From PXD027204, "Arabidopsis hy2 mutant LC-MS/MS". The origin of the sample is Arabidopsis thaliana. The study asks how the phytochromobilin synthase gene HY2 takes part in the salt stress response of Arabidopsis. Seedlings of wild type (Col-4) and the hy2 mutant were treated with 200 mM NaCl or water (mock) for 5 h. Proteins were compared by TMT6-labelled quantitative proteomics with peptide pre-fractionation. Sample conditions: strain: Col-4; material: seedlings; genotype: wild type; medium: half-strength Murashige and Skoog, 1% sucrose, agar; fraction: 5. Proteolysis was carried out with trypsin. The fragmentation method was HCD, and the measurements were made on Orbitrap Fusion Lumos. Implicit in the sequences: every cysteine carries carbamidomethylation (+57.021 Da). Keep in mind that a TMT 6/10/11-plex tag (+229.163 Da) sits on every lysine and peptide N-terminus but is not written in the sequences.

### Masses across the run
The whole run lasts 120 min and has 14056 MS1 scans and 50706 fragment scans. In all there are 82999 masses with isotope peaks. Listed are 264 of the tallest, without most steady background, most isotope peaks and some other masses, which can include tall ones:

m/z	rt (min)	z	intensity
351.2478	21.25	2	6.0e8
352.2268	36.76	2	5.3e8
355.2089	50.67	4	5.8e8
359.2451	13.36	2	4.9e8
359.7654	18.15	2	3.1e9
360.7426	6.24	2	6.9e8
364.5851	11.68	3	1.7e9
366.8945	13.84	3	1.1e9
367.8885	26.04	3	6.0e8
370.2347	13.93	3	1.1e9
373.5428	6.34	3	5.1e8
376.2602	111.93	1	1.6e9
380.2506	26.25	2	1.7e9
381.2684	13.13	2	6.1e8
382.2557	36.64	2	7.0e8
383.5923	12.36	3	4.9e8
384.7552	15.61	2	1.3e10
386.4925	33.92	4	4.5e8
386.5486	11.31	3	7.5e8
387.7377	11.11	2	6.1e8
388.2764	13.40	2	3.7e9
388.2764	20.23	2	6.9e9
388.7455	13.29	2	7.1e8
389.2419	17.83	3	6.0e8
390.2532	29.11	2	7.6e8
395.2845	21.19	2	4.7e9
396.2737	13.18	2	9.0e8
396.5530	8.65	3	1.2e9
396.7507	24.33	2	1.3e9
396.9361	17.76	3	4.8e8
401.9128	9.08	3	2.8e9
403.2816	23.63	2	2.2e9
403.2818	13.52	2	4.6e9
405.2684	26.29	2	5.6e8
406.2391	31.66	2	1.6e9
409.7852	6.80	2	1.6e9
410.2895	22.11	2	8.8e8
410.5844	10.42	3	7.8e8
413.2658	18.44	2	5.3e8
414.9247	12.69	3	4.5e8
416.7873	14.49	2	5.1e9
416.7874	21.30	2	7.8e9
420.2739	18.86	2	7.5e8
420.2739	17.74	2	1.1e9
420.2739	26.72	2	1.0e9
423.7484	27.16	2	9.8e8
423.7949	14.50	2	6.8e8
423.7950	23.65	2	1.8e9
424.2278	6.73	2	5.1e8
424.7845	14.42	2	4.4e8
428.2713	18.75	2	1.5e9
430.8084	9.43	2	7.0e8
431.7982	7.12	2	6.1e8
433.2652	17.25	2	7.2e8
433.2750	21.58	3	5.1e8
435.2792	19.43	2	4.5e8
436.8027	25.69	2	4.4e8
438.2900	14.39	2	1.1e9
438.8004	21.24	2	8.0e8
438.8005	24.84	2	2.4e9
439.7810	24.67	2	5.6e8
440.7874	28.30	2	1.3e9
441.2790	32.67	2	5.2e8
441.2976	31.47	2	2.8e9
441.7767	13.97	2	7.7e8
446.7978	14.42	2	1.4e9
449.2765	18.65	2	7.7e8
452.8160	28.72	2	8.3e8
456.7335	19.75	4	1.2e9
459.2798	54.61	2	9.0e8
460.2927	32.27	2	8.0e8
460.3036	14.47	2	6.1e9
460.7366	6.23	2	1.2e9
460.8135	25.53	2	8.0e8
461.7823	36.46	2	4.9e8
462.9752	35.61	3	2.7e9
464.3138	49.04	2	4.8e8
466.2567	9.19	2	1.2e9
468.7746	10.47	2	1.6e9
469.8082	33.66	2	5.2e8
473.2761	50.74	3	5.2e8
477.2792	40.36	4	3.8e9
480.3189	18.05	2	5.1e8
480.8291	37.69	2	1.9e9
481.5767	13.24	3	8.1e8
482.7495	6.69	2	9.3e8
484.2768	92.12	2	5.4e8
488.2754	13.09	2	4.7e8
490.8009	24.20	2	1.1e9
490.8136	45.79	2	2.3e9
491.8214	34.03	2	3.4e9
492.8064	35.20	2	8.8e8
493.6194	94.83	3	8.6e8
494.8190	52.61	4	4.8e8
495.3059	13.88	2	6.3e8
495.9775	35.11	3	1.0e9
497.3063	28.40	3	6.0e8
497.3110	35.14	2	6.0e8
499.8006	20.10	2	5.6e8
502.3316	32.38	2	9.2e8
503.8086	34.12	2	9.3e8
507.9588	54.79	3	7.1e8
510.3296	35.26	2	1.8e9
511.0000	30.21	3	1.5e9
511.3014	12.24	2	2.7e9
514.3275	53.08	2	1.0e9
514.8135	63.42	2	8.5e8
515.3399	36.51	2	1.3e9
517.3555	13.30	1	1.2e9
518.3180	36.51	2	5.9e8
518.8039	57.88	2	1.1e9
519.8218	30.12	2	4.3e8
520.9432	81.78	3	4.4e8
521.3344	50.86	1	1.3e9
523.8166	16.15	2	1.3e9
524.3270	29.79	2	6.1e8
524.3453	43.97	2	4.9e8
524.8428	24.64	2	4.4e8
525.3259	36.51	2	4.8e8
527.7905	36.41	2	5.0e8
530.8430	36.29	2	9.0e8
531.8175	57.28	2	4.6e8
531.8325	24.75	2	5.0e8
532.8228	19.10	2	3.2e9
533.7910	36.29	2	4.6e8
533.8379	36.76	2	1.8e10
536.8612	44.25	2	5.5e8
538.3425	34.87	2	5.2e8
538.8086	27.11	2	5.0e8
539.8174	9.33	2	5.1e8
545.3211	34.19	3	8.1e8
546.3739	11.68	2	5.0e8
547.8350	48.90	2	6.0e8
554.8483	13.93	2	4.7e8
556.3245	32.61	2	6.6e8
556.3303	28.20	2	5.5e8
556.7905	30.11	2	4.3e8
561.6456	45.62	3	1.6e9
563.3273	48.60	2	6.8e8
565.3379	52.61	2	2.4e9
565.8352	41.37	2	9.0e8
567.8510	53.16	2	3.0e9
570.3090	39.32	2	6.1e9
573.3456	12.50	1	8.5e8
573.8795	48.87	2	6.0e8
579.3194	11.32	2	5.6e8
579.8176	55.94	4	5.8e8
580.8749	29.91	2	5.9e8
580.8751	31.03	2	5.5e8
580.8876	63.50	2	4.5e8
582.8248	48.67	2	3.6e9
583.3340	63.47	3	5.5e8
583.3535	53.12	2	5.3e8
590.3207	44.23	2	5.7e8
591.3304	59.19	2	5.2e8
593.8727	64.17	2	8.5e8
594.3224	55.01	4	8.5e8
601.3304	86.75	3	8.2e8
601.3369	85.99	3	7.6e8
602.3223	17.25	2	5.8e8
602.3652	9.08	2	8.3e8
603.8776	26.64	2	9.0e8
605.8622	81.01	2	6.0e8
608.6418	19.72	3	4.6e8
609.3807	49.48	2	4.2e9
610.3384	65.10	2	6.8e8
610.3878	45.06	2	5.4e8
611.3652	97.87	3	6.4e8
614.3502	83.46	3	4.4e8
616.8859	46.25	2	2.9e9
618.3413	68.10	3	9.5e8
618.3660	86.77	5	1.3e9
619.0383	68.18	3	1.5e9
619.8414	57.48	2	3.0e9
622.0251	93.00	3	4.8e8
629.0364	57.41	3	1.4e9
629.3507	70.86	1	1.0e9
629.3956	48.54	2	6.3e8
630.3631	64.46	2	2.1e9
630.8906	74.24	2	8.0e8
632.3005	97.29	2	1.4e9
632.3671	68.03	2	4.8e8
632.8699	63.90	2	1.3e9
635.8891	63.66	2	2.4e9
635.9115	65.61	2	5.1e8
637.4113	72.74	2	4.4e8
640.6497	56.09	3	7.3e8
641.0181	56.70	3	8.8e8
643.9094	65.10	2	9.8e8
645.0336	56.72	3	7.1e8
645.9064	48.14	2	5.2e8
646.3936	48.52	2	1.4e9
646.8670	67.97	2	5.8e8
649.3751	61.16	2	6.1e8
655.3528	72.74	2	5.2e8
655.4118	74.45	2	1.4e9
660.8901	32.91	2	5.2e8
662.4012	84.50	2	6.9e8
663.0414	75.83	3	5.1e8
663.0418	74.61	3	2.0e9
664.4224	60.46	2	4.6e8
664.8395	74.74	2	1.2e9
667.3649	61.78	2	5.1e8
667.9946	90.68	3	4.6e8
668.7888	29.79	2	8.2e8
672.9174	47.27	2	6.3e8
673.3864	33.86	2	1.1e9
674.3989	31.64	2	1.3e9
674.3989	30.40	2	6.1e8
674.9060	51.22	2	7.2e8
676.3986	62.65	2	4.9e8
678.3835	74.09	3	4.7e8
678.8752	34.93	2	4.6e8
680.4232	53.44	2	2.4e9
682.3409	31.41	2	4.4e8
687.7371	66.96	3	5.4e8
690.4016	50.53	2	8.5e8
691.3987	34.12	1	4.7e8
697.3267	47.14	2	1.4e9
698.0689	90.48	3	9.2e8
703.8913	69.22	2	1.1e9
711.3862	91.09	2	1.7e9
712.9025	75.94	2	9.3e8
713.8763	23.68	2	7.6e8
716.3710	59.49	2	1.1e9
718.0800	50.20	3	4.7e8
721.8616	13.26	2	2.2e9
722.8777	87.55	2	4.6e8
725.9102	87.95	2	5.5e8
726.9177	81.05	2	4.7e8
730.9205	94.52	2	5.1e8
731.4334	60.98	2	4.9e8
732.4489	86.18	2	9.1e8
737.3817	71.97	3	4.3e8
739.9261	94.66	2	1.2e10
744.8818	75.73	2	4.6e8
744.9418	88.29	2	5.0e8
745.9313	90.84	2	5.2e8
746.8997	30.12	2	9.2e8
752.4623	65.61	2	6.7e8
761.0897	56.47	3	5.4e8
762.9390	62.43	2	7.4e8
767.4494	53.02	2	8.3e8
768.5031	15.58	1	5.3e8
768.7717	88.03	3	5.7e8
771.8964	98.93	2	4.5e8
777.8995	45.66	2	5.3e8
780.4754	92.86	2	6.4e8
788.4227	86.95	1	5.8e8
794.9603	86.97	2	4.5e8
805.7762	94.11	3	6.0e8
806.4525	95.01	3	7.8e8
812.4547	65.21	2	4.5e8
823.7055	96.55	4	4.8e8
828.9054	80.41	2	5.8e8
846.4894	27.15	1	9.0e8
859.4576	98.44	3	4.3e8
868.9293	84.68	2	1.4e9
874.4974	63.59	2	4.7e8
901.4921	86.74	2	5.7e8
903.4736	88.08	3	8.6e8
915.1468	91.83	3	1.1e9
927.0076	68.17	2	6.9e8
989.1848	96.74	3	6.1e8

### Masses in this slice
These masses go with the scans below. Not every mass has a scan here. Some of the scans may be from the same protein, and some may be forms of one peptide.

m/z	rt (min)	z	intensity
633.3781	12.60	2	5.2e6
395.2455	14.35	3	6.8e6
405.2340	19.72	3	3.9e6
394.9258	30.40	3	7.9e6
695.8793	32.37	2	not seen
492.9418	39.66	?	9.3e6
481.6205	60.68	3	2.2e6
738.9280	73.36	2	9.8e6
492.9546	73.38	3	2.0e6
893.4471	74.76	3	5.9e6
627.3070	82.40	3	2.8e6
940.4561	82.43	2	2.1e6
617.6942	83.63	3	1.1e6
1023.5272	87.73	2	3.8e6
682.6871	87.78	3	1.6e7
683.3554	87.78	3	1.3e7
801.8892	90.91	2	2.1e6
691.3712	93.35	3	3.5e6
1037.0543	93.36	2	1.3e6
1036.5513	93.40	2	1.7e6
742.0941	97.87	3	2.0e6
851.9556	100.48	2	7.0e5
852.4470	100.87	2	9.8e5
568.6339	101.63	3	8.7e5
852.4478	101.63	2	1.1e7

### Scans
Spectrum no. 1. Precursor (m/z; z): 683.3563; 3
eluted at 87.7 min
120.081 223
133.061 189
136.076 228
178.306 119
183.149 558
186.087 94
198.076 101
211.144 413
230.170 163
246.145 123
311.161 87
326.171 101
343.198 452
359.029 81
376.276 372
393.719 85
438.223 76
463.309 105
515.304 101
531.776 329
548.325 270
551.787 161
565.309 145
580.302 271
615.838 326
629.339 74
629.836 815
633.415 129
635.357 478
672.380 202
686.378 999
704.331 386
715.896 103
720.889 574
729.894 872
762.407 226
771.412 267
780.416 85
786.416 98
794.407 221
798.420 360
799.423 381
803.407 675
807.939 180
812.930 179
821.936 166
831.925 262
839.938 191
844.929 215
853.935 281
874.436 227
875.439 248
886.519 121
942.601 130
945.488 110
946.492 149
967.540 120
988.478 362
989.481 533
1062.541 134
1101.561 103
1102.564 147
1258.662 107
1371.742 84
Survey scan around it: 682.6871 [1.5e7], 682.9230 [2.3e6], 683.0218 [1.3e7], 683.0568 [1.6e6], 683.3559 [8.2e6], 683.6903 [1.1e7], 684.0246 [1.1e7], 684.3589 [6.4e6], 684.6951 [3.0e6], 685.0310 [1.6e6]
Candidate sequences:
1) TDEEVANLFYSGDK via the M+2 peak - almost certain, 99%
Source protein: GDSL esterase/lipase At3g14220 (At3g14220, Q9LJP2)
Fragment assignments:
b7 isotope: 989.481
y4: 635.357
b4: 704.331
y5 isotope: 799.423
y1: 376.276
b7: 988.478
y5: 798.420
y3: 548.325
b6 isotope: 875.439
immonium Y: 136.076
b6: 874.436
immonium F: 120.081
tag ion: 230.170
y6 isotope: 946.492
b8 isotope: 1102.564
y6: 945.488
b8: 1101.561
y5-H2O: 780.416

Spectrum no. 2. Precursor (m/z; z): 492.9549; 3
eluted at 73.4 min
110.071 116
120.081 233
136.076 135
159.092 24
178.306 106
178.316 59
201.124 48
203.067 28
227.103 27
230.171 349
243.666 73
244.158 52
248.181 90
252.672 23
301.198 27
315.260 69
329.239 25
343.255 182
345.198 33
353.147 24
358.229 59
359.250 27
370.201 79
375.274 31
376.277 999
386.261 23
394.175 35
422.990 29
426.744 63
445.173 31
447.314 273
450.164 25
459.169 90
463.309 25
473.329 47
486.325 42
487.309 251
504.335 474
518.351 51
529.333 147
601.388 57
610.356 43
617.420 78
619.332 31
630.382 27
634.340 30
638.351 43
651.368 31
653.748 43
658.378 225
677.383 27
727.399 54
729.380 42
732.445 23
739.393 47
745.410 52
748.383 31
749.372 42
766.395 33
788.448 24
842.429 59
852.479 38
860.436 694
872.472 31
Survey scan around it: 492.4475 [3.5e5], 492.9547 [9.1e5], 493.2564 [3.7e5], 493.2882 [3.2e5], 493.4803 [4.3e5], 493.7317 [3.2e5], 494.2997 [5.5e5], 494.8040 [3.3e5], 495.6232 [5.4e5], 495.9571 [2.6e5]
Candidate sequences:
1) IWESDLQK - almost certain, 99%
Source protein: Putative receptor-like protein kinase (At2g37050, Q9ZQC2)
Fragment assignments:
y1: 376.277
b5: 860.436
y2: 504.335
tag ion: 230.171
y2-NH3: 487.309
b3: 658.378
b1: 343.255
b2: 529.333
y3: 617.420
a1: 315.260
b5-H2O: 842.429
b4-H2O: 727.399
b4: 745.410
y2-NH3++: 244.158
y2-H2O: 486.325
int SD: 203.067
a3: 630.382
y1-NH3: 359.250
immonium W: 159.092
y2++: 252.672
y4: 732.445

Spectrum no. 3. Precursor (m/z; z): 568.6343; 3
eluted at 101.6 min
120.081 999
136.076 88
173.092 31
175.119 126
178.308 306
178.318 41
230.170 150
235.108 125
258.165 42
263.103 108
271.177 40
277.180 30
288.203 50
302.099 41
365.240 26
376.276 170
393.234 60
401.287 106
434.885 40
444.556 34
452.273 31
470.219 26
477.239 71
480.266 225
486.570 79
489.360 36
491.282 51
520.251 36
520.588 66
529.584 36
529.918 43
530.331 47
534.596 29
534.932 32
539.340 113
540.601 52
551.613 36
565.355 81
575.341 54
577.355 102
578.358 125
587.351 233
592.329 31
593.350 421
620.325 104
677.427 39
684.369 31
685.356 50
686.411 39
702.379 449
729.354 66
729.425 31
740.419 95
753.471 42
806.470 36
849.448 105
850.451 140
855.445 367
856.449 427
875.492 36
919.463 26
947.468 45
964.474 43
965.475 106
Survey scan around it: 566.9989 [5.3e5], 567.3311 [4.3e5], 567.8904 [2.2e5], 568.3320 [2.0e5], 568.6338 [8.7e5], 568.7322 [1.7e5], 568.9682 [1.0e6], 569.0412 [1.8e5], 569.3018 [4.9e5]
Candidate sequences:
1) YSLFDFN(deam)GEILR - almost certain, 99%
Source protein: GDSL esterase/lipase At3g14220 (At3g14220, Q9LJP2)
Fragment assignments:
immonium F: 120.081
y6: 702.379
b3: 593.350
b5: 855.445
y5: 587.351
b2: 480.266
tag ion: 230.170
y1: 175.119
int FD-CO: 235.108
int FD: 263.103
y3: 401.287
y7: 849.448
b4: 740.419
immonium Y: 136.076
a3: 565.355
b1: 393.234
b3-H2O: 575.341
y2: 288.203
y6-NH3: 685.356
y4: 530.331
y8: 964.474
int N(deam)GE: 302.099
y2-NH3: 271.177
y6-H2O: 684.369
a2: 452.273
a1: 365.240

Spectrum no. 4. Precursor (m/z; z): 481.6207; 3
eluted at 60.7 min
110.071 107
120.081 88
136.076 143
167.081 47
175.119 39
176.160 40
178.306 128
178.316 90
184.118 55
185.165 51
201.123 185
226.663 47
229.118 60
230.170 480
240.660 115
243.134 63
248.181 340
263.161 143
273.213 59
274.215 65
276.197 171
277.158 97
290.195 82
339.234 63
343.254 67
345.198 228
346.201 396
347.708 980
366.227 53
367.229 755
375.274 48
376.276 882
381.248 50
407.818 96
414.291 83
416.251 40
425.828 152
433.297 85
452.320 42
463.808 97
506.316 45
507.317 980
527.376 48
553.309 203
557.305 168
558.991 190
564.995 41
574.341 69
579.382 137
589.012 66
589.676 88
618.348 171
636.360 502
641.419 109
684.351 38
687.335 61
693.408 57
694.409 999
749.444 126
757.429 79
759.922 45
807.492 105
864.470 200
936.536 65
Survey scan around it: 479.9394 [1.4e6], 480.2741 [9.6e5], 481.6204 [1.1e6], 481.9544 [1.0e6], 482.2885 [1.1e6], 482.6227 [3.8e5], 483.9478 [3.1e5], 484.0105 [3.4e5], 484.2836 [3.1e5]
Candidate sequences:
1) HLVDLEMK - almost certain, 99%
Source protein: Conserved oligomeric Golgi complex subunit 7 (COG7, Q9FGN0)
Fragment assignments:
b4: 694.409
b4++: 347.708
y2: 507.317
y1: 376.276
b1: 367.229
y3: 636.360
tag ion: 230.170
y5: 864.470
int DL-CO: 201.123
y3-H2O: 618.348
b3: 579.382
y4: 749.444
b2++: 240.660
immonium H: 110.071
b5: 807.492
b3++: 290.195
b6: 936.536
a1: 339.234
int LE: 243.134
int DL: 229.118
b1++: 184.118
a2: 452.320

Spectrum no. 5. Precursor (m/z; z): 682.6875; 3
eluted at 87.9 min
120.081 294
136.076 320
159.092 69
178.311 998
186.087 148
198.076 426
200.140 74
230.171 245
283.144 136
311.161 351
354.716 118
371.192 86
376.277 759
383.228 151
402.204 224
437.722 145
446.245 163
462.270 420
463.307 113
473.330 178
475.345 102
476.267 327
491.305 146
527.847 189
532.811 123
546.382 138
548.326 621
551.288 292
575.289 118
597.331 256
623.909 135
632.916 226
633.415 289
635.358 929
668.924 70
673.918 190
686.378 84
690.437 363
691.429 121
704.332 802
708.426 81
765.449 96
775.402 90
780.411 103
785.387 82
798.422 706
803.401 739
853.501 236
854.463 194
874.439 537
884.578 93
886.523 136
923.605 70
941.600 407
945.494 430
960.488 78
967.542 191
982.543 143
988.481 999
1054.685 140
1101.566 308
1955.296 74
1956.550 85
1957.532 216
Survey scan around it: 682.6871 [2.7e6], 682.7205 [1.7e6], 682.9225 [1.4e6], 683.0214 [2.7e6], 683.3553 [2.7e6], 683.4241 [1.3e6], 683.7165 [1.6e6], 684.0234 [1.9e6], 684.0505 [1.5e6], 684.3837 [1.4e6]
Candidate sequences:
1) TDEEVANLFYSGDK - almost certain, 99%
Source protein: GDSL esterase/lipase At3g14220 (At3g14220, Q9LJP2)
Fragment assignments:
b7: 988.481
y4: 635.358
b4: 704.332
y1: 376.277
b5: 803.401
y5: 798.422
y3: 548.326
b6: 874.439
y6: 945.494
immonium Y: 136.076
b8: 1101.566
immonium F: 120.081
tag ion: 230.171
b2: 446.245
int AN: 186.087
y2: 491.305
b3: 575.289
y5-H2O: 780.411
a5: 775.402
b5-H2O: 785.387
a7: 960.488

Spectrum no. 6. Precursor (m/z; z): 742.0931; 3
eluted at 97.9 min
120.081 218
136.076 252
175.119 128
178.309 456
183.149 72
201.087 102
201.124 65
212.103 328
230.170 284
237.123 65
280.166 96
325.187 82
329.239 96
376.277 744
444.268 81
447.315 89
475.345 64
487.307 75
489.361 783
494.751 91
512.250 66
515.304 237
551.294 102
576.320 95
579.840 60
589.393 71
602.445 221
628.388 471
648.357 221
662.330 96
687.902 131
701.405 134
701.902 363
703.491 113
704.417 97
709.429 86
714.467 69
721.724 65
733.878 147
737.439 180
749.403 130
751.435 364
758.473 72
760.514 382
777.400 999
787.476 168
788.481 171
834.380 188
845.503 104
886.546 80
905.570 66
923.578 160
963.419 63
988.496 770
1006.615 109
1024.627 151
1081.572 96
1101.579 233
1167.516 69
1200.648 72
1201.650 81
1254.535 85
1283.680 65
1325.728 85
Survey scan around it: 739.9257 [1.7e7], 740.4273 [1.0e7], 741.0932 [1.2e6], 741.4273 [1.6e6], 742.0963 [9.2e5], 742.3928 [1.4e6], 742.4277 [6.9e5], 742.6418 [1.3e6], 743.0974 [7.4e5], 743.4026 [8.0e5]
Candidate sequences:
1) VDGFEPNIVTYGTLIK - almost certain, 99%
Source protein: Pentatricopeptide repeat-containing protein At3g59040 (At3g59040, Q9LYT2)
Fragment assignments:
b5: 777.400
y2: 489.361
b7: 988.496
y1: 376.277
y5: 760.514
int PN: 212.103
tag ion: 230.170
immonium Y: 136.076
b8: 1101.579
y3: 602.445
b4: 648.357
immonium F: 120.081
y6: 923.578
y7: 1024.627
a5: 749.403
y4: 703.491
y7-H2O: 1006.615
b1: 329.239
int PNI: 325.187
b9 isotope: 1201.650
b2: 444.268
b9: 1200.648
y6-H2O: 905.570
int VT: 201.124
b10-H2O: 1283.680

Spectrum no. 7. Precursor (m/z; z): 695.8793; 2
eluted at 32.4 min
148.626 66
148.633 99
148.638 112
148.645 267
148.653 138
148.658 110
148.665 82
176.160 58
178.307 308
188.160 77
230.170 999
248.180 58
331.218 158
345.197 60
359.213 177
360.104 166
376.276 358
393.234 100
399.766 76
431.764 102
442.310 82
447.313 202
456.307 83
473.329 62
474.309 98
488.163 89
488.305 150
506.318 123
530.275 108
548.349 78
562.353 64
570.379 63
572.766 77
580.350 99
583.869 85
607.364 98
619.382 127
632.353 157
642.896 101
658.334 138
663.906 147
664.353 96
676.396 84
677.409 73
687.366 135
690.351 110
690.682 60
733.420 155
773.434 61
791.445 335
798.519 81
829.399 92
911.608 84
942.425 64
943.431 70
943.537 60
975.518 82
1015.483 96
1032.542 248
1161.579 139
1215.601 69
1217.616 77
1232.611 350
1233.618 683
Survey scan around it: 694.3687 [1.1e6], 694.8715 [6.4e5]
Candidate sequences:
1) EGGGQGGGWK - almost certain, 99%
Source protein: Glycine-rich protein family (MJE4.15, Q9FJS3)
Fragment assignments:
tag ion: 230.170
y1: 376.276
y9: 1032.542
b1: 359.213
a1: 331.218
y5: 733.420
b5: 658.334
precursor-NH3++: 687.366
y3: 619.382
b4: 530.275
b9: 1015.483
b8: 829.399
y4: 676.396
y8: 975.518
y2: 562.353

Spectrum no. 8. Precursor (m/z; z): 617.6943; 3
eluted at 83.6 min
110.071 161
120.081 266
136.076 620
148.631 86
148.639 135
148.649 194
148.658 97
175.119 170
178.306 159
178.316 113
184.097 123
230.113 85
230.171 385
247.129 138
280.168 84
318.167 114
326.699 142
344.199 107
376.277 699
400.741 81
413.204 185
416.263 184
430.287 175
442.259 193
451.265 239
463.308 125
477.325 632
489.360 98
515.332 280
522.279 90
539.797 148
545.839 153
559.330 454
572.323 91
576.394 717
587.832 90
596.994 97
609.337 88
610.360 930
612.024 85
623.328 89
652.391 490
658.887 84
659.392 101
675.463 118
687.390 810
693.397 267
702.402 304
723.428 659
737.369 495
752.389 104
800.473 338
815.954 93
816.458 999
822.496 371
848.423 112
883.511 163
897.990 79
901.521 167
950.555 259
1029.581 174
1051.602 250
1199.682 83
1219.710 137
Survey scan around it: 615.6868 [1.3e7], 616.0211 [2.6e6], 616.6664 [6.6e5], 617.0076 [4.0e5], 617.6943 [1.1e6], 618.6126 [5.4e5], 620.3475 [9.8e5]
Candidate sequences:
1) TVEQLTQVAHVLQR - almost certain, 99%
Source protein: GDSL esterase/lipase At3g14220 (At3g14220, Q9LJP2)
Fragment assignments:
b4: 687.390
y6: 723.428
y5: 652.391
b3: 559.330
tag ion: 230.171
y7: 822.496
b5: 800.473
y4: 515.332
y8: 950.555
y9: 1051.602
y3: 416.263
b2: 430.287
b7: 1029.581
y1: 175.119
b6: 901.521
b6-H2O: 883.511
immonium H: 110.071
y5++: 326.699
a4: 659.392
precursor-NH3+++: 612.024
b9: 1199.682

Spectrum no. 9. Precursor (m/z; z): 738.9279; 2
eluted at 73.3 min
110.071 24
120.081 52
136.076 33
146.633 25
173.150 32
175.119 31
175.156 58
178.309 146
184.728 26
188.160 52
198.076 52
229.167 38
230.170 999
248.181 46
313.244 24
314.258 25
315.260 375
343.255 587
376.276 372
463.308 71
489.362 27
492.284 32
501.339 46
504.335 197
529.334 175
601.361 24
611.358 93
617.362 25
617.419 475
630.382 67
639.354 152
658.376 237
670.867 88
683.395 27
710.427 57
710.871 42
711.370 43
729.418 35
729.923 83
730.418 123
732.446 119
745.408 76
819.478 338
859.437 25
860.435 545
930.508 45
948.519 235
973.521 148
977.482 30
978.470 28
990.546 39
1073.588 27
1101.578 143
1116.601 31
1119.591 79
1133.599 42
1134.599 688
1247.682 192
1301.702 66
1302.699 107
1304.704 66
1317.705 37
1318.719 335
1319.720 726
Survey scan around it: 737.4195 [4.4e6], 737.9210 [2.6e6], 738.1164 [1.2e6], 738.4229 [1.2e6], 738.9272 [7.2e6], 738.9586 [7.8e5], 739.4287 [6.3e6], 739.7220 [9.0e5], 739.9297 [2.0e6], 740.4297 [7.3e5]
The same neutral mass as scan 2, in a different charge state and at about the same time. The peaks in common include that scan's b2, b3, b4, b5, y1, y2, y3 and y4.
Candidate sequences:
1) IWESDLQK - almost certain, 99%
Source protein: Putative receptor-like protein kinase (At2g37050, Q9ZQC2)
Fragment assignments:
tag ion: 230.170
y7: 1134.599
b1: 343.255
b5: 860.435
y3: 617.419
a1: 315.260
y1: 376.276
y5: 819.478
b3: 658.376
y6: 948.519
y2: 504.335
b2: 529.334
b6: 973.521
b7: 1101.578
precursor-NH3++: 730.418
y4: 732.446
precursor-H2O++: 729.923
b4: 745.408
a3: 630.382
a2: 501.339
y6-H2O: 930.508
a7: 1073.588

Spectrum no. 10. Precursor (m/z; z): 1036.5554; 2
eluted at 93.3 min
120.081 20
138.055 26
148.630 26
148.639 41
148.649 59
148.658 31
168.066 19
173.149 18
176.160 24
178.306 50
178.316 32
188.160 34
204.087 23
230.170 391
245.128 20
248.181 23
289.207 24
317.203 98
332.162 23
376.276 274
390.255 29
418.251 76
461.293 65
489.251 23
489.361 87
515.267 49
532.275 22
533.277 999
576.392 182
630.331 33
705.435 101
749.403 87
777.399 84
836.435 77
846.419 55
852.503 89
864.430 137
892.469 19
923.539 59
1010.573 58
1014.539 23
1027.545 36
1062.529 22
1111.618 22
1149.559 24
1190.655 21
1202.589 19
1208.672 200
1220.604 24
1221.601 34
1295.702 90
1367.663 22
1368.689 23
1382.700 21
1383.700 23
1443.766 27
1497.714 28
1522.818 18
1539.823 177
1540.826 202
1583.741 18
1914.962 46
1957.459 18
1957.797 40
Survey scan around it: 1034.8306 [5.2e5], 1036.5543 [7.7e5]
Candidate sequences:
1) STDPFSPTSAFESLK - almost certain, 99%
Source protein: Nudix hydrolase 19, chloroplastic (NUDT19, Q94A82)
Fragment assignments:
b3: 533.277
tag ion: 230.170
y1: 376.276
y12 isotope: 1540.826
y9: 1208.672
y3: 576.392
y12: 1539.823
b6: 864.430
y4: 705.435
b1: 317.203
y10: 1295.702
y5: 852.503
y2: 489.361
a5: 749.403
b5: 777.399
a6: 836.435
b2: 418.251
y6: 923.539
y7: 1010.573
b6-H2O: 846.419
b3-H2O: 515.267
precursor-H2O++: 1027.545
b10 isotope: 1221.601
b4: 630.331
a2: 390.255
a1: 289.207
b10: 1220.604
b9: 1149.559
int PFS: 332.162
b11: 1367.663
b8: 1062.529
y8: 1111.618
y9-H2O: 1190.655
immonium F: 120.081
int PF: 245.128
b10-H2O: 1202.589
b13: 1583.741

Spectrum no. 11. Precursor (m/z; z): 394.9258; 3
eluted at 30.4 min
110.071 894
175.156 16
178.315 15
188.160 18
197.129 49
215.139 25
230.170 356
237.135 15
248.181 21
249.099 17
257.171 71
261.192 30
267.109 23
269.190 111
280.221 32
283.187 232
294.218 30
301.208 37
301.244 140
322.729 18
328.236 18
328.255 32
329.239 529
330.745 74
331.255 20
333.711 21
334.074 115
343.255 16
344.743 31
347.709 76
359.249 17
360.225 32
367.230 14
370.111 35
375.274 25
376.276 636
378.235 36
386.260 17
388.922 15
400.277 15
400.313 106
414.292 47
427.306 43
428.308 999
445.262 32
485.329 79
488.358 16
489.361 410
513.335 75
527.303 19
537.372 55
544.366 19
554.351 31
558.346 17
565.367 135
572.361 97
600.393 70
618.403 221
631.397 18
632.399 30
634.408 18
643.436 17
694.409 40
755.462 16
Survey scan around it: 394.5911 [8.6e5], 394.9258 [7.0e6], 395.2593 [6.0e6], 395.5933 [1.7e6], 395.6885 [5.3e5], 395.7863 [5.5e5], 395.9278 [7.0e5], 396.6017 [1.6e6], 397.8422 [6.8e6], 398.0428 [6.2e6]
Candidate sequences:
1) VNPGPLK - about even, 50%
Source protein: Structural maintenance of chromosomes flexible hinge domain-containing protein GMI1 (GMI1, F4KFS5), if the peptide is right
Fragment assignments:
y1: 376.276
b1: 329.239
y2: 489.361
tag ion: 230.170
a1: 301.244
b5: 694.409
y1-NH3: 359.249
y4: 643.436
precursor-H2O+++: 388.922

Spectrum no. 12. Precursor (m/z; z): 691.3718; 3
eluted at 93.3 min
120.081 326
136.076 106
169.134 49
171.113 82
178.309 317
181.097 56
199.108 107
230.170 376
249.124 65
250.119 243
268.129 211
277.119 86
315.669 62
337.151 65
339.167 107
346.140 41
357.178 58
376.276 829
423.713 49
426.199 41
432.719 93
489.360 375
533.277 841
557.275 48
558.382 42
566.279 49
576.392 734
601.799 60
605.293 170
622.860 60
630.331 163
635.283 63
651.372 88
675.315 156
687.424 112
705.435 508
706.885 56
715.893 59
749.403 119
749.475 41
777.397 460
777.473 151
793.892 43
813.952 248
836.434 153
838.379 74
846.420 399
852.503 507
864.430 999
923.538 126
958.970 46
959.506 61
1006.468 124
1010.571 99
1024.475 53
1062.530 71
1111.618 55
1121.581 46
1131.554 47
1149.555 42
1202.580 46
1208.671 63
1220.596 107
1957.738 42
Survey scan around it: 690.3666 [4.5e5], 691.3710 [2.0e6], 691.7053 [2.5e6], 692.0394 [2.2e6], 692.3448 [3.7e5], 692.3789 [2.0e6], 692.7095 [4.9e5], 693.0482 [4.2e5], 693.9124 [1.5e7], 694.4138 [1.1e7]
The same neutral mass as scan 10, in a different charge state and at about the same time. Recurring here: that scan's y2, y3, y4, y5, y6, y7, y8 and y9.
Candidate sequences:
1) STDPFSPTSAFESLK - almost certain, 99%
Source protein: Nudix hydrolase 19, chloroplastic (NUDT19, Q94A82)
Fragment assignments:
b6: 864.430
b3: 533.277
y1: 376.276
y3: 576.392
y4: 705.435
y5: 852.503
b5: 777.397
b6-H2O: 846.420
tag ion: 230.170
y2: 489.360
immonium F: 120.081
b4: 630.331
a6: 836.434
y6: 923.538
a5: 749.403
y4-H2O: 687.424
int PT: 199.108
b10: 1220.596
y7: 1010.571
int FE: 277.119
int PT-CO: 171.113
b8: 1062.530
int FE-CO: 249.124
y9: 1208.671
int PTSA: 357.178
int PT-H2O: 181.097
y8: 1111.618
b9-H2O: 1131.554
b10-H2O: 1202.580
b9: 1149.555
y3-H2O: 558.382

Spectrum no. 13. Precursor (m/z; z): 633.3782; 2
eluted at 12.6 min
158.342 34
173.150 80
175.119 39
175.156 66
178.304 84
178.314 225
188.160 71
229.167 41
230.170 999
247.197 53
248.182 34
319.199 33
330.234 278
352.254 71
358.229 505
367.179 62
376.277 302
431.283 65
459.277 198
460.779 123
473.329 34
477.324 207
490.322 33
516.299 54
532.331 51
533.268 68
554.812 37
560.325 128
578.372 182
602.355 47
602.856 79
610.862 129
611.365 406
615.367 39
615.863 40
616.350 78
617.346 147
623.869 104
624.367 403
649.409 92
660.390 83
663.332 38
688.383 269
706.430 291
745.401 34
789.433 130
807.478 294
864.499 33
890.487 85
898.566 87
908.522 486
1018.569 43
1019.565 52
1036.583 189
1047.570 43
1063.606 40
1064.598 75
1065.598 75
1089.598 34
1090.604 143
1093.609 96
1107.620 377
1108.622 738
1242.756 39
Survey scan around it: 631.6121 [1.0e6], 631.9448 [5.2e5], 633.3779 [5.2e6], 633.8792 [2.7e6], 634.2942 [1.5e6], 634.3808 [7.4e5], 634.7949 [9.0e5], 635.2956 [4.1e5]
Candidate sequences:
1) QTTGATTK - almost certain, 99%
Source protein: DNA-directed RNA polymerase III subunit RPC4 (At4g25180, A0A178UX81)
Fragment assignments:
tag ion: 230.170
b1: 358.229
y7: 908.522
precursor-H2O++: 624.367
y1: 376.277
y6: 807.478
y5: 706.430
a1: 330.234
b5: 688.383
y2: 477.324
b2: 459.277
y3: 578.372
b4: 617.346
b6: 789.433
b3: 560.325
y4: 649.409
b7: 890.487
a5: 660.390
a2: 431.283
a3: 532.331

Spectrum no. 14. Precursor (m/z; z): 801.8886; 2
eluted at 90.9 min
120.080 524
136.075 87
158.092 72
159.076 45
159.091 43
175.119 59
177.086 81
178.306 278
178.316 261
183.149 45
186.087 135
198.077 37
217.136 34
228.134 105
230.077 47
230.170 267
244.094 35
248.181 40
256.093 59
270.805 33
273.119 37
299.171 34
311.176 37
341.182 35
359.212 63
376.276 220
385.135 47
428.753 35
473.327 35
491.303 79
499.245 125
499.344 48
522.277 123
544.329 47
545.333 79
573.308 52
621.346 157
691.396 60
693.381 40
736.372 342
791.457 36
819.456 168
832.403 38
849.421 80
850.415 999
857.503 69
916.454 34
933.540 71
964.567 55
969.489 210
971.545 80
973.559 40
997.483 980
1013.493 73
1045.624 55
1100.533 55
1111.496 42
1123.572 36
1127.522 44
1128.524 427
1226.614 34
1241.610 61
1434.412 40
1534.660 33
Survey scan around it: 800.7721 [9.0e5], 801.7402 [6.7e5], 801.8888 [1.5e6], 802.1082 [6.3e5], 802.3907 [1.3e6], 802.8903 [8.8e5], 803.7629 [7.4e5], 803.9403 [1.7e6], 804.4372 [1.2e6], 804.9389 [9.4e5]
Candidate sequences:
1) EYVDNFMINASA - almost certain, 99%
Source protein: Acireductone dioxygenase 2 (ARD2, Q8GXE2)
Fragment assignments:
b5: 850.415
b6: 997.483
immonium F: 120.080
b7: 1128.524
b4: 736.372
tag ion: 230.170
a6: 969.489
b3: 621.346
int NA: 186.087
b2: 522.277
int IN: 228.134
immonium Y: 136.075
y2: 177.086
int NA-CO: 158.092
b1: 359.212
b8: 1241.610
a7: 1100.533
int DN: 230.077
y2-H2O: 159.076
b7-NH3: 1111.496
b5-H2O: 832.403
int NAS: 273.119
int INA: 299.171

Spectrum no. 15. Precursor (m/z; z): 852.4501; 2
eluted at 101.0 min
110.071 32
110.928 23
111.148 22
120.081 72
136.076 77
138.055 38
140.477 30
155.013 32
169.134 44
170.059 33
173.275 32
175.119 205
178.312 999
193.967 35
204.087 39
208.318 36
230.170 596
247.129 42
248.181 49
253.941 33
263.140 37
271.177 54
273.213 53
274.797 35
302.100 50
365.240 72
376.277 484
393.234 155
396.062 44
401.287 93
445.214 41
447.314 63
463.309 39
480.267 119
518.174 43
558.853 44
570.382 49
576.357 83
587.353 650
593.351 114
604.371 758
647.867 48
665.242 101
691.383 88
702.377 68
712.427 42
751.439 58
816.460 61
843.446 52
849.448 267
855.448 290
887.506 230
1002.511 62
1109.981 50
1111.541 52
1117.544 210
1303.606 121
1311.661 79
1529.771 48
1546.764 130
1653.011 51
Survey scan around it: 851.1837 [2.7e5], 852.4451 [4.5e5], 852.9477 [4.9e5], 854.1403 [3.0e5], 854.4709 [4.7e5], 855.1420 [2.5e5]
Same neutral mass as scan 3, at another charge. The peaks in common include that scan's b2, b3, b5, y1, y3, y5, y6 and y7.
Candidate sequences:
1) YSLFDFN(deam)GEILR - almost certain, 99%
Source protein: GDSL esterase/lipase At3g14220 (At3g14220, Q9LJP2)
Fragment assignments:
y5: 587.353
tag ion: 230.170
b5: 855.448
y7: 849.448
b7: 1117.544
y1: 175.119
b1: 393.234
b9: 1303.606
b2: 480.267
b3: 593.351
y3: 401.287
y11: 1311.661
immonium Y: 136.076
immonium F: 120.081
a1: 365.240
y6: 702.377
b6: 1002.511
y2-NH3: 271.177
precursor-H2O++: 843.446
y9: 1111.541
int N(deam)GE: 302.100
b11: 1529.771

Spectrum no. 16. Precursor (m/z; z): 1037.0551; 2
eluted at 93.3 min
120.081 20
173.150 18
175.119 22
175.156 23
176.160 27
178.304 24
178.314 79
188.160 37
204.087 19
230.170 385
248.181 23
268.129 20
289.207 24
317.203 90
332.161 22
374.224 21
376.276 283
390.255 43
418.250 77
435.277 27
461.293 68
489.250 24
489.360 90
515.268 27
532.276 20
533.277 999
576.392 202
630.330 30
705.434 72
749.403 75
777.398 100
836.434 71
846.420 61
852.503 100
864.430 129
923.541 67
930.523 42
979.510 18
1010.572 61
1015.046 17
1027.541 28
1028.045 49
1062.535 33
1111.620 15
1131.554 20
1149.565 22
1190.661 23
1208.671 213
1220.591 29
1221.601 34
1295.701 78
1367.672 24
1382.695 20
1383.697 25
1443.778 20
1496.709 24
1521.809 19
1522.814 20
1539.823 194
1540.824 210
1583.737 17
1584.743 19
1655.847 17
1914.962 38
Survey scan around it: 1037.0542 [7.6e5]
Candidate sequences:
1) STDPFSPTSAFESLK via the M+1 peak - almost certain, 99%
Source protein: Nudix hydrolase 19, chloroplastic (NUDT19, Q94A82)
Fragment assignments:
b3: 533.277
tag ion: 230.170
y1: 376.276
y9: 1208.671
y12 isotope: 1540.824
y3: 576.392
y12: 1539.823
b6: 864.430
b5: 777.398
y5: 852.503
b1: 317.203
y2: 489.360
y10: 1295.701
b2: 418.250
a5: 749.403
y4: 705.434
a6: 836.434
y6: 923.541
b6-H2O: 846.420
y7: 1010.572
precursor-NH3++: 1028.045
a2: 390.255
b10 isotope: 1221.601
b8: 1062.535
b4: 630.330
b10: 1220.591
precursor-H2O++: 1027.541
b3-H2O: 515.268
a1: 289.207
b11: 1367.672
b12: 1496.709
y9-H2O: 1190.661
b9: 1149.565
int PFS: 332.161
immonium F: 120.081
b9-H2O: 1131.554
y12-H2O isotope: 1522.814
b13 isotope: 1584.743
y12-H2O: 1521.809
b13: 1583.737
y8: 1111.620

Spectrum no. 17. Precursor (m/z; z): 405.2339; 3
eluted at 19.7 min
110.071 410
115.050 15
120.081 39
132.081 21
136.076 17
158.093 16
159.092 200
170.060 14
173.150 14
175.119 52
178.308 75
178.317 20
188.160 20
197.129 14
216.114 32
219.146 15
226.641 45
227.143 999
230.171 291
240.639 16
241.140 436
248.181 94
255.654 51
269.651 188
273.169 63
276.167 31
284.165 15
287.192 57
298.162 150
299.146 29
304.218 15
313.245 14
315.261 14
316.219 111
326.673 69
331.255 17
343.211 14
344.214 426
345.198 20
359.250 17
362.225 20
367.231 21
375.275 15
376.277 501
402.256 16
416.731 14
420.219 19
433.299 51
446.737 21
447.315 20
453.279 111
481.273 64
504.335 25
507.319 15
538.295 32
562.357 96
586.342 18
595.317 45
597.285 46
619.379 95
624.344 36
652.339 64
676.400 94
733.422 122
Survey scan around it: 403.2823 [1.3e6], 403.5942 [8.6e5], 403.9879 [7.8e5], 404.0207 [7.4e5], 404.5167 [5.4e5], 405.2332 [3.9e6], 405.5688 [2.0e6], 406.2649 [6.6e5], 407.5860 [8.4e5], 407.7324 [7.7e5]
Candidate sequences:
1) GGHGGGWK - almost certain, 99%
Source protein: Glycine-rich protein family (MJE4.15, Q9FJS3)
Fragment assignments:
y1: 376.277
b3++: 241.140
b2: 344.214
immonium H: 110.071
tag ion: 230.171
immonium W: 159.092
b4++: 269.651
b5++: 298.162
y5: 733.422
a2: 316.219
a3: 453.279
y2: 562.357
y3: 619.379
y4: 676.400
b6++: 326.673
b6: 652.339
b3: 481.273
y2-NH3++: 273.169
b1: 287.192
b5: 595.317
a6: 624.344
b4: 538.295
y1-NH3: 359.250
int GG: 115.050

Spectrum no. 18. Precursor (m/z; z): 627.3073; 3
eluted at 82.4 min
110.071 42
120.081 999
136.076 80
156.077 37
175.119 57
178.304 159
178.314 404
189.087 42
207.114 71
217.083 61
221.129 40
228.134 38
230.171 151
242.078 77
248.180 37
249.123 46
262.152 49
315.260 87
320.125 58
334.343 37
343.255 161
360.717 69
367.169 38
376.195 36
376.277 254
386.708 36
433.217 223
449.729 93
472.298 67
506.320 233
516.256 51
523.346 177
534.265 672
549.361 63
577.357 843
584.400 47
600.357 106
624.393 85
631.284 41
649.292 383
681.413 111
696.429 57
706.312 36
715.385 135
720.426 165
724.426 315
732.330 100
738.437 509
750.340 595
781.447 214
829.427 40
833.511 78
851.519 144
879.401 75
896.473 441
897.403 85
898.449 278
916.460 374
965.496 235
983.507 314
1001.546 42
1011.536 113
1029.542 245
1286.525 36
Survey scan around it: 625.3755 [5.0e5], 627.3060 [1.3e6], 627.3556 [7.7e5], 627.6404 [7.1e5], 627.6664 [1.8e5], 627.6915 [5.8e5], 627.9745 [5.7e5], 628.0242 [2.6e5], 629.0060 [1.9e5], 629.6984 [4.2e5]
Candidate sequences:
1) IYAFGDSFTDTGNSR - almost certain, 99%
Source protein: GDSL esterase/lipase At3g48460 (At3g48460, Q9STM6)
Fragment assignments:
immonium F: 120.081
b3: 577.357
y5: 534.265
y7: 750.340
b6: 896.473
y6: 649.292
b4: 724.426
b7: 983.507
b7-H2O: 965.496
b2: 506.320
y4: 433.217
b5: 781.447
b1: 343.255
tag ion: 230.171
y7-H2O: 732.330
a1: 315.260
y8: 897.403
immonium Y: 136.076
y8-H2O: 879.401
a3: 549.361
int TD: 217.083
int FGD: 320.125
a4: 696.429
y1: 175.119
y5-H2O: 516.256
y2: 262.152
int FT: 249.123
int TD-CO: 189.087
y6-H2O: 631.284
int FT-CO: 221.129
y3: 376.195
y12-NH3: 1286.525

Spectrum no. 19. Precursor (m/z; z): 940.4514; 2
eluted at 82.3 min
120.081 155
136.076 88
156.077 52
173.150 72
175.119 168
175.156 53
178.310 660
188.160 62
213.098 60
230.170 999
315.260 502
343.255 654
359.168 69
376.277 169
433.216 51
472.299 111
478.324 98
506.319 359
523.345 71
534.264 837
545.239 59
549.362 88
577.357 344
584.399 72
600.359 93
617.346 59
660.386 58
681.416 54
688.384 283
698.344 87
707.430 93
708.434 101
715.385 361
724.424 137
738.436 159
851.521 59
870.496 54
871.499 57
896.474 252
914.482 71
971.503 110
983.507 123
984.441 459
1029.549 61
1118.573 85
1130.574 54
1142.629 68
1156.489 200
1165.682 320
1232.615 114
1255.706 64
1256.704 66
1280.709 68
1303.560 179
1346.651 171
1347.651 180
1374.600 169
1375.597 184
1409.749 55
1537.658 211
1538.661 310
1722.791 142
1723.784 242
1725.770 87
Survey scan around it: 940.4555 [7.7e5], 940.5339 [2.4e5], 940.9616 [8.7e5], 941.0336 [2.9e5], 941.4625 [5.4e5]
Same neutral mass as scan 18, in a different charge state and at about the same time. Recurring here: scan 18's b2, b3, b4, b6, b7, y1, y4 and y5.
Candidate sequences:
1) IYAFGDSFTDTGNSR - highly likely, 90%
Source protein: GDSL esterase/lipase At3g48460 (At3g48460, Q9STM6)
Fragment assignments:
tag ion: 230.170
y5: 534.264
b1: 343.255
a1: 315.260
y9: 984.441
b2: 506.319
b3: 577.357
y14 isotope: 1538.661
b6: 896.474
y14: 1537.658
y11: 1156.489
y13 isotope: 1375.597
b10 isotope: 1347.651
y12: 1303.560
b10: 1346.651
y13: 1374.600
y1: 175.119
immonium F: 120.081
b4: 724.424
b7: 983.507
a2: 478.324
immonium Y: 136.076
a3: 549.362
y3-NH3: 359.168
b8: 1130.574
y4: 433.216

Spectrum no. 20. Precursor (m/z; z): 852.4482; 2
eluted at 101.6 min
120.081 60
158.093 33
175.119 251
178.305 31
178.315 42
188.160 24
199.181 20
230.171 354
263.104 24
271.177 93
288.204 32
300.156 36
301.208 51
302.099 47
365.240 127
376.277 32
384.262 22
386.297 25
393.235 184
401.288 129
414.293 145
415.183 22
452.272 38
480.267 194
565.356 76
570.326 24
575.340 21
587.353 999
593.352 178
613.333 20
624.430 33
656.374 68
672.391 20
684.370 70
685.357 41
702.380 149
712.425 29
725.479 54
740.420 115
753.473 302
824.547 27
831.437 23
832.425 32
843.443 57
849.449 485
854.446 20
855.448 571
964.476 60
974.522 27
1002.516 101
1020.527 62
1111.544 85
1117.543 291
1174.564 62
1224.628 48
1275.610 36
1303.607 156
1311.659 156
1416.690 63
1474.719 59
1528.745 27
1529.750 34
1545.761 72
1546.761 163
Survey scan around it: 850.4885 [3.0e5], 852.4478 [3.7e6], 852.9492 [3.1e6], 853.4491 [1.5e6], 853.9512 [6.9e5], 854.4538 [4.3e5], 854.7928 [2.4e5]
The same neutral mass as scan 3, in a different charge state and at about the same time. The peaks in common include scan 3's b5, y1, y2, y3, y5, y6, y7 and y8.
Candidate sequences:
1) YSLFDFN(deam)GEILR - almost certain, 99%
Source protein: GDSL esterase/lipase At3g14220 (At3g14220, Q9LJP2)
Fragment assignments:
y5: 587.353
b5: 855.448
y7: 849.449
tag ion: 230.171
b7: 1117.543
y1: 175.119
b2: 480.267
b1: 393.235
b3: 593.352
y11: 1311.659
b9: 1303.607
y6: 702.380
y3: 401.288
a1: 365.240
b4: 740.420
b6: 1002.516
y2-NH3: 271.177
y9: 1111.544
a3: 565.356
y6-H2O: 684.370
b10: 1416.690
b8: 1174.564
immonium F: 120.081
y8: 964.476
precursor-H2O++: 843.443
y10: 1224.628
int N(deam)GE: 302.099
y6-NH3: 685.357
a2: 452.272
a9: 1275.610
int GEI: 300.156
y1-NH3: 158.093
y7-NH3: 832.425
y2: 288.204
a4: 712.425
a6: 974.522
int FD: 263.104
y5-NH3: 570.326
y7-H2O: 831.437
int N(deam)GEI: 415.183
y3-NH3: 384.262
b3-H2O: 575.340

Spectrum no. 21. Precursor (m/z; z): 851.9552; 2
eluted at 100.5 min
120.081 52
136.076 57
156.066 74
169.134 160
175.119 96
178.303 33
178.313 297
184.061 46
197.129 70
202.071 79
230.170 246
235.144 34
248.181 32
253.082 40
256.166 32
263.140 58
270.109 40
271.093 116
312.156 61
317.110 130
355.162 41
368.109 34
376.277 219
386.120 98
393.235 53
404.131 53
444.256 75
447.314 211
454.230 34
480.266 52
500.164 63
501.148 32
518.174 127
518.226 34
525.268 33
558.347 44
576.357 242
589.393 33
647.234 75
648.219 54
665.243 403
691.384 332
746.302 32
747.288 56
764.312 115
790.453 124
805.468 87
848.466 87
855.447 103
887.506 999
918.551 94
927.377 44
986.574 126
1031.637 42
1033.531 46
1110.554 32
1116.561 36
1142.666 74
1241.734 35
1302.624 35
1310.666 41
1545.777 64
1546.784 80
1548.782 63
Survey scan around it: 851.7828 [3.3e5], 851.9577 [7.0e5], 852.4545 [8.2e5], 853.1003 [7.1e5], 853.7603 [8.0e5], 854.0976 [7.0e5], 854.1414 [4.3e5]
Against scan 3, the neutral mass is about 0.99 Da lighter. The peaks in common include scan 3's b1, b2, b5 and y1. Shifted by that mass: scan 3's y7 to 848.466.
Candidate sequences:
1) YSLFDFNGEILR - highly likely, 90%
Source protein: GDSL esterase/lipase At3g14220 (At3g14220, Q9LJP2)
Fragment assignments:
tag ion: 230.170
b5: 855.447
y1: 175.119
y7: 848.466
immonium Y: 136.076
b1: 393.235
b2: 480.266
immonium F: 120.081
y11: 1310.666
b7: 1116.561
b9: 1302.624
y9: 1110.554

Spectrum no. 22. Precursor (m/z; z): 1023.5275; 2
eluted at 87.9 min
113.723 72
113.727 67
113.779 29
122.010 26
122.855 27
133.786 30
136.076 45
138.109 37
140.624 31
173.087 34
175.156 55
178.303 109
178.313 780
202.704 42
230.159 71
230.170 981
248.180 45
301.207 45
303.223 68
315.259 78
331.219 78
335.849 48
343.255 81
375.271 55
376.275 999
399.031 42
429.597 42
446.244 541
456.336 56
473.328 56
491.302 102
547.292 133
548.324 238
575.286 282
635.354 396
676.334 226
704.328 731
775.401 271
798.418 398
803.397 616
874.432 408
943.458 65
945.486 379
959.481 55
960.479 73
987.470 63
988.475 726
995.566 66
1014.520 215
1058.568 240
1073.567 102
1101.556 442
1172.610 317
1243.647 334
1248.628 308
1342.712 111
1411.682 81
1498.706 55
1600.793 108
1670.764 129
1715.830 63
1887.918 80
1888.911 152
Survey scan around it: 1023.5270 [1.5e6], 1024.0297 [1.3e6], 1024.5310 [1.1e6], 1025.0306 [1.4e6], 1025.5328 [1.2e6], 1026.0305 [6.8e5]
Same neutral mass as scan 5, in a different charge state and at about the same time. Recurring here: scan 5's b7, b8, y1, y2, y3, y4, y5 and y6.
Candidate sequences:
1) TDEEVANLFYSGDK - almost certain, 99%
Source protein: GDSL esterase/lipase At3g14220 (At3g14220, Q9LJP2)
Fragment assignments:
y1: 376.275
tag ion: 230.170
b4: 704.328
b7: 988.475
b5: 803.397
b2: 446.244
b8: 1101.556
b6: 874.432
y5: 798.418
y4: 635.354
y6: 945.486
y9: 1243.647
y8: 1172.610
b9: 1248.628
b3: 575.286
a5: 775.401
y7: 1058.568
y3: 548.324
a4: 676.334
precursor-H2O++: 1014.520
a3: 547.292
b13: 1670.764
y10: 1342.712
y12: 1600.793
y2: 491.302
a8: 1073.567
b10: 1411.682
b1: 331.219
a7: 960.479
a1: 303.223
y13: 1715.830
immonium Y: 136.076

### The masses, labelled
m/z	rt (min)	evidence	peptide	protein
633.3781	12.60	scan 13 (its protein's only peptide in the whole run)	QTTGATTK	DNA-directed RNA polymerase III subunit RPC4 (A0A178UX81) (rests on one peptide)
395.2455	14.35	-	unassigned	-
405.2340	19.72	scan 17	GGHGGGWK	MJE4.15
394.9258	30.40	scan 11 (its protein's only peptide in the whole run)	VNPGPLK (uncertain)	GMI1, if the peptide is right (rests on one peptide)
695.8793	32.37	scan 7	EGGGQGGGWK	MJE4.15
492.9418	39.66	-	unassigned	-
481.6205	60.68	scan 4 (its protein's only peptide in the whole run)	HLVDLEMK	COG7 (rests on one peptide)
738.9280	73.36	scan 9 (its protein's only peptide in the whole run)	IWESDLQK	Putative receptor-like protein kinase (Q9ZQC2) (rests on one peptide)
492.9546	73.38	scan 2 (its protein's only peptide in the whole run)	IWESDLQK	Putative receptor-like protein kinase (Q9ZQC2) (rests on one peptide)
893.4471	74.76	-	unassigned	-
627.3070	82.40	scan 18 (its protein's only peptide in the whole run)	IYAFGDSFTDTGNSR	At3g48460 (rests on one peptide)
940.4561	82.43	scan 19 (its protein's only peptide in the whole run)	IYAFGDSFTDTGNSR	At3g48460 (rests on one peptide)
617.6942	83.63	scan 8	TVEQLTQVAHVLQR	At3g14220
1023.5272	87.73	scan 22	TDEEVANLFYSGDK	At3g14220
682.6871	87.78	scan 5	TDEEVANLFYSGDK	At3g14220
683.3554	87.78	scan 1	TDEEVANLFYSGDK via the M+2 peak	At3g14220
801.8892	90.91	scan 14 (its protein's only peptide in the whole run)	EYVDNFMINASA	ARD2 (rests on one peptide)
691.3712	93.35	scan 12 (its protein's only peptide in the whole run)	STDPFSPTSAFESLK	NUDT19 (rests on one peptide)
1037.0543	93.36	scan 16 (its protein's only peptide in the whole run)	STDPFSPTSAFESLK via the M+1 peak	NUDT19 (rests on one peptide)
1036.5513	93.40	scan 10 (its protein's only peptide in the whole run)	STDPFSPTSAFESLK	NUDT19 (rests on one peptide)
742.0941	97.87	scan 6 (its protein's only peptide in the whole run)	VDGFEPNIVTYGTLIK	At3g59040 (rests on one peptide)
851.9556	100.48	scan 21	YSLFDFNGEILR	At3g14220
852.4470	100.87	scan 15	YSLFDFN(deam)GEILR	At3g14220
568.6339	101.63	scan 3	YSLFDFN(deam)GEILR	At3g14220
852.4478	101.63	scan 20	YSLFDFN(deam)GEILR	At3g14220

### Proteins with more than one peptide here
- Scans 1, 3, 5, 8, 15, 20, 21 and 22: 3 peptides of GDSL esterase/lipase At3g14220 (At3g14220, Q9LJP2). These scans cover residues 172-185, 259-270 and 326-339 of its 363 residues.
- Scans 7 and 17: 2 peptides of Glycine-rich protein family (MJE4.15, Q9FJS3). These scans cover residues 87-94 and 166-175 of its 343 residues.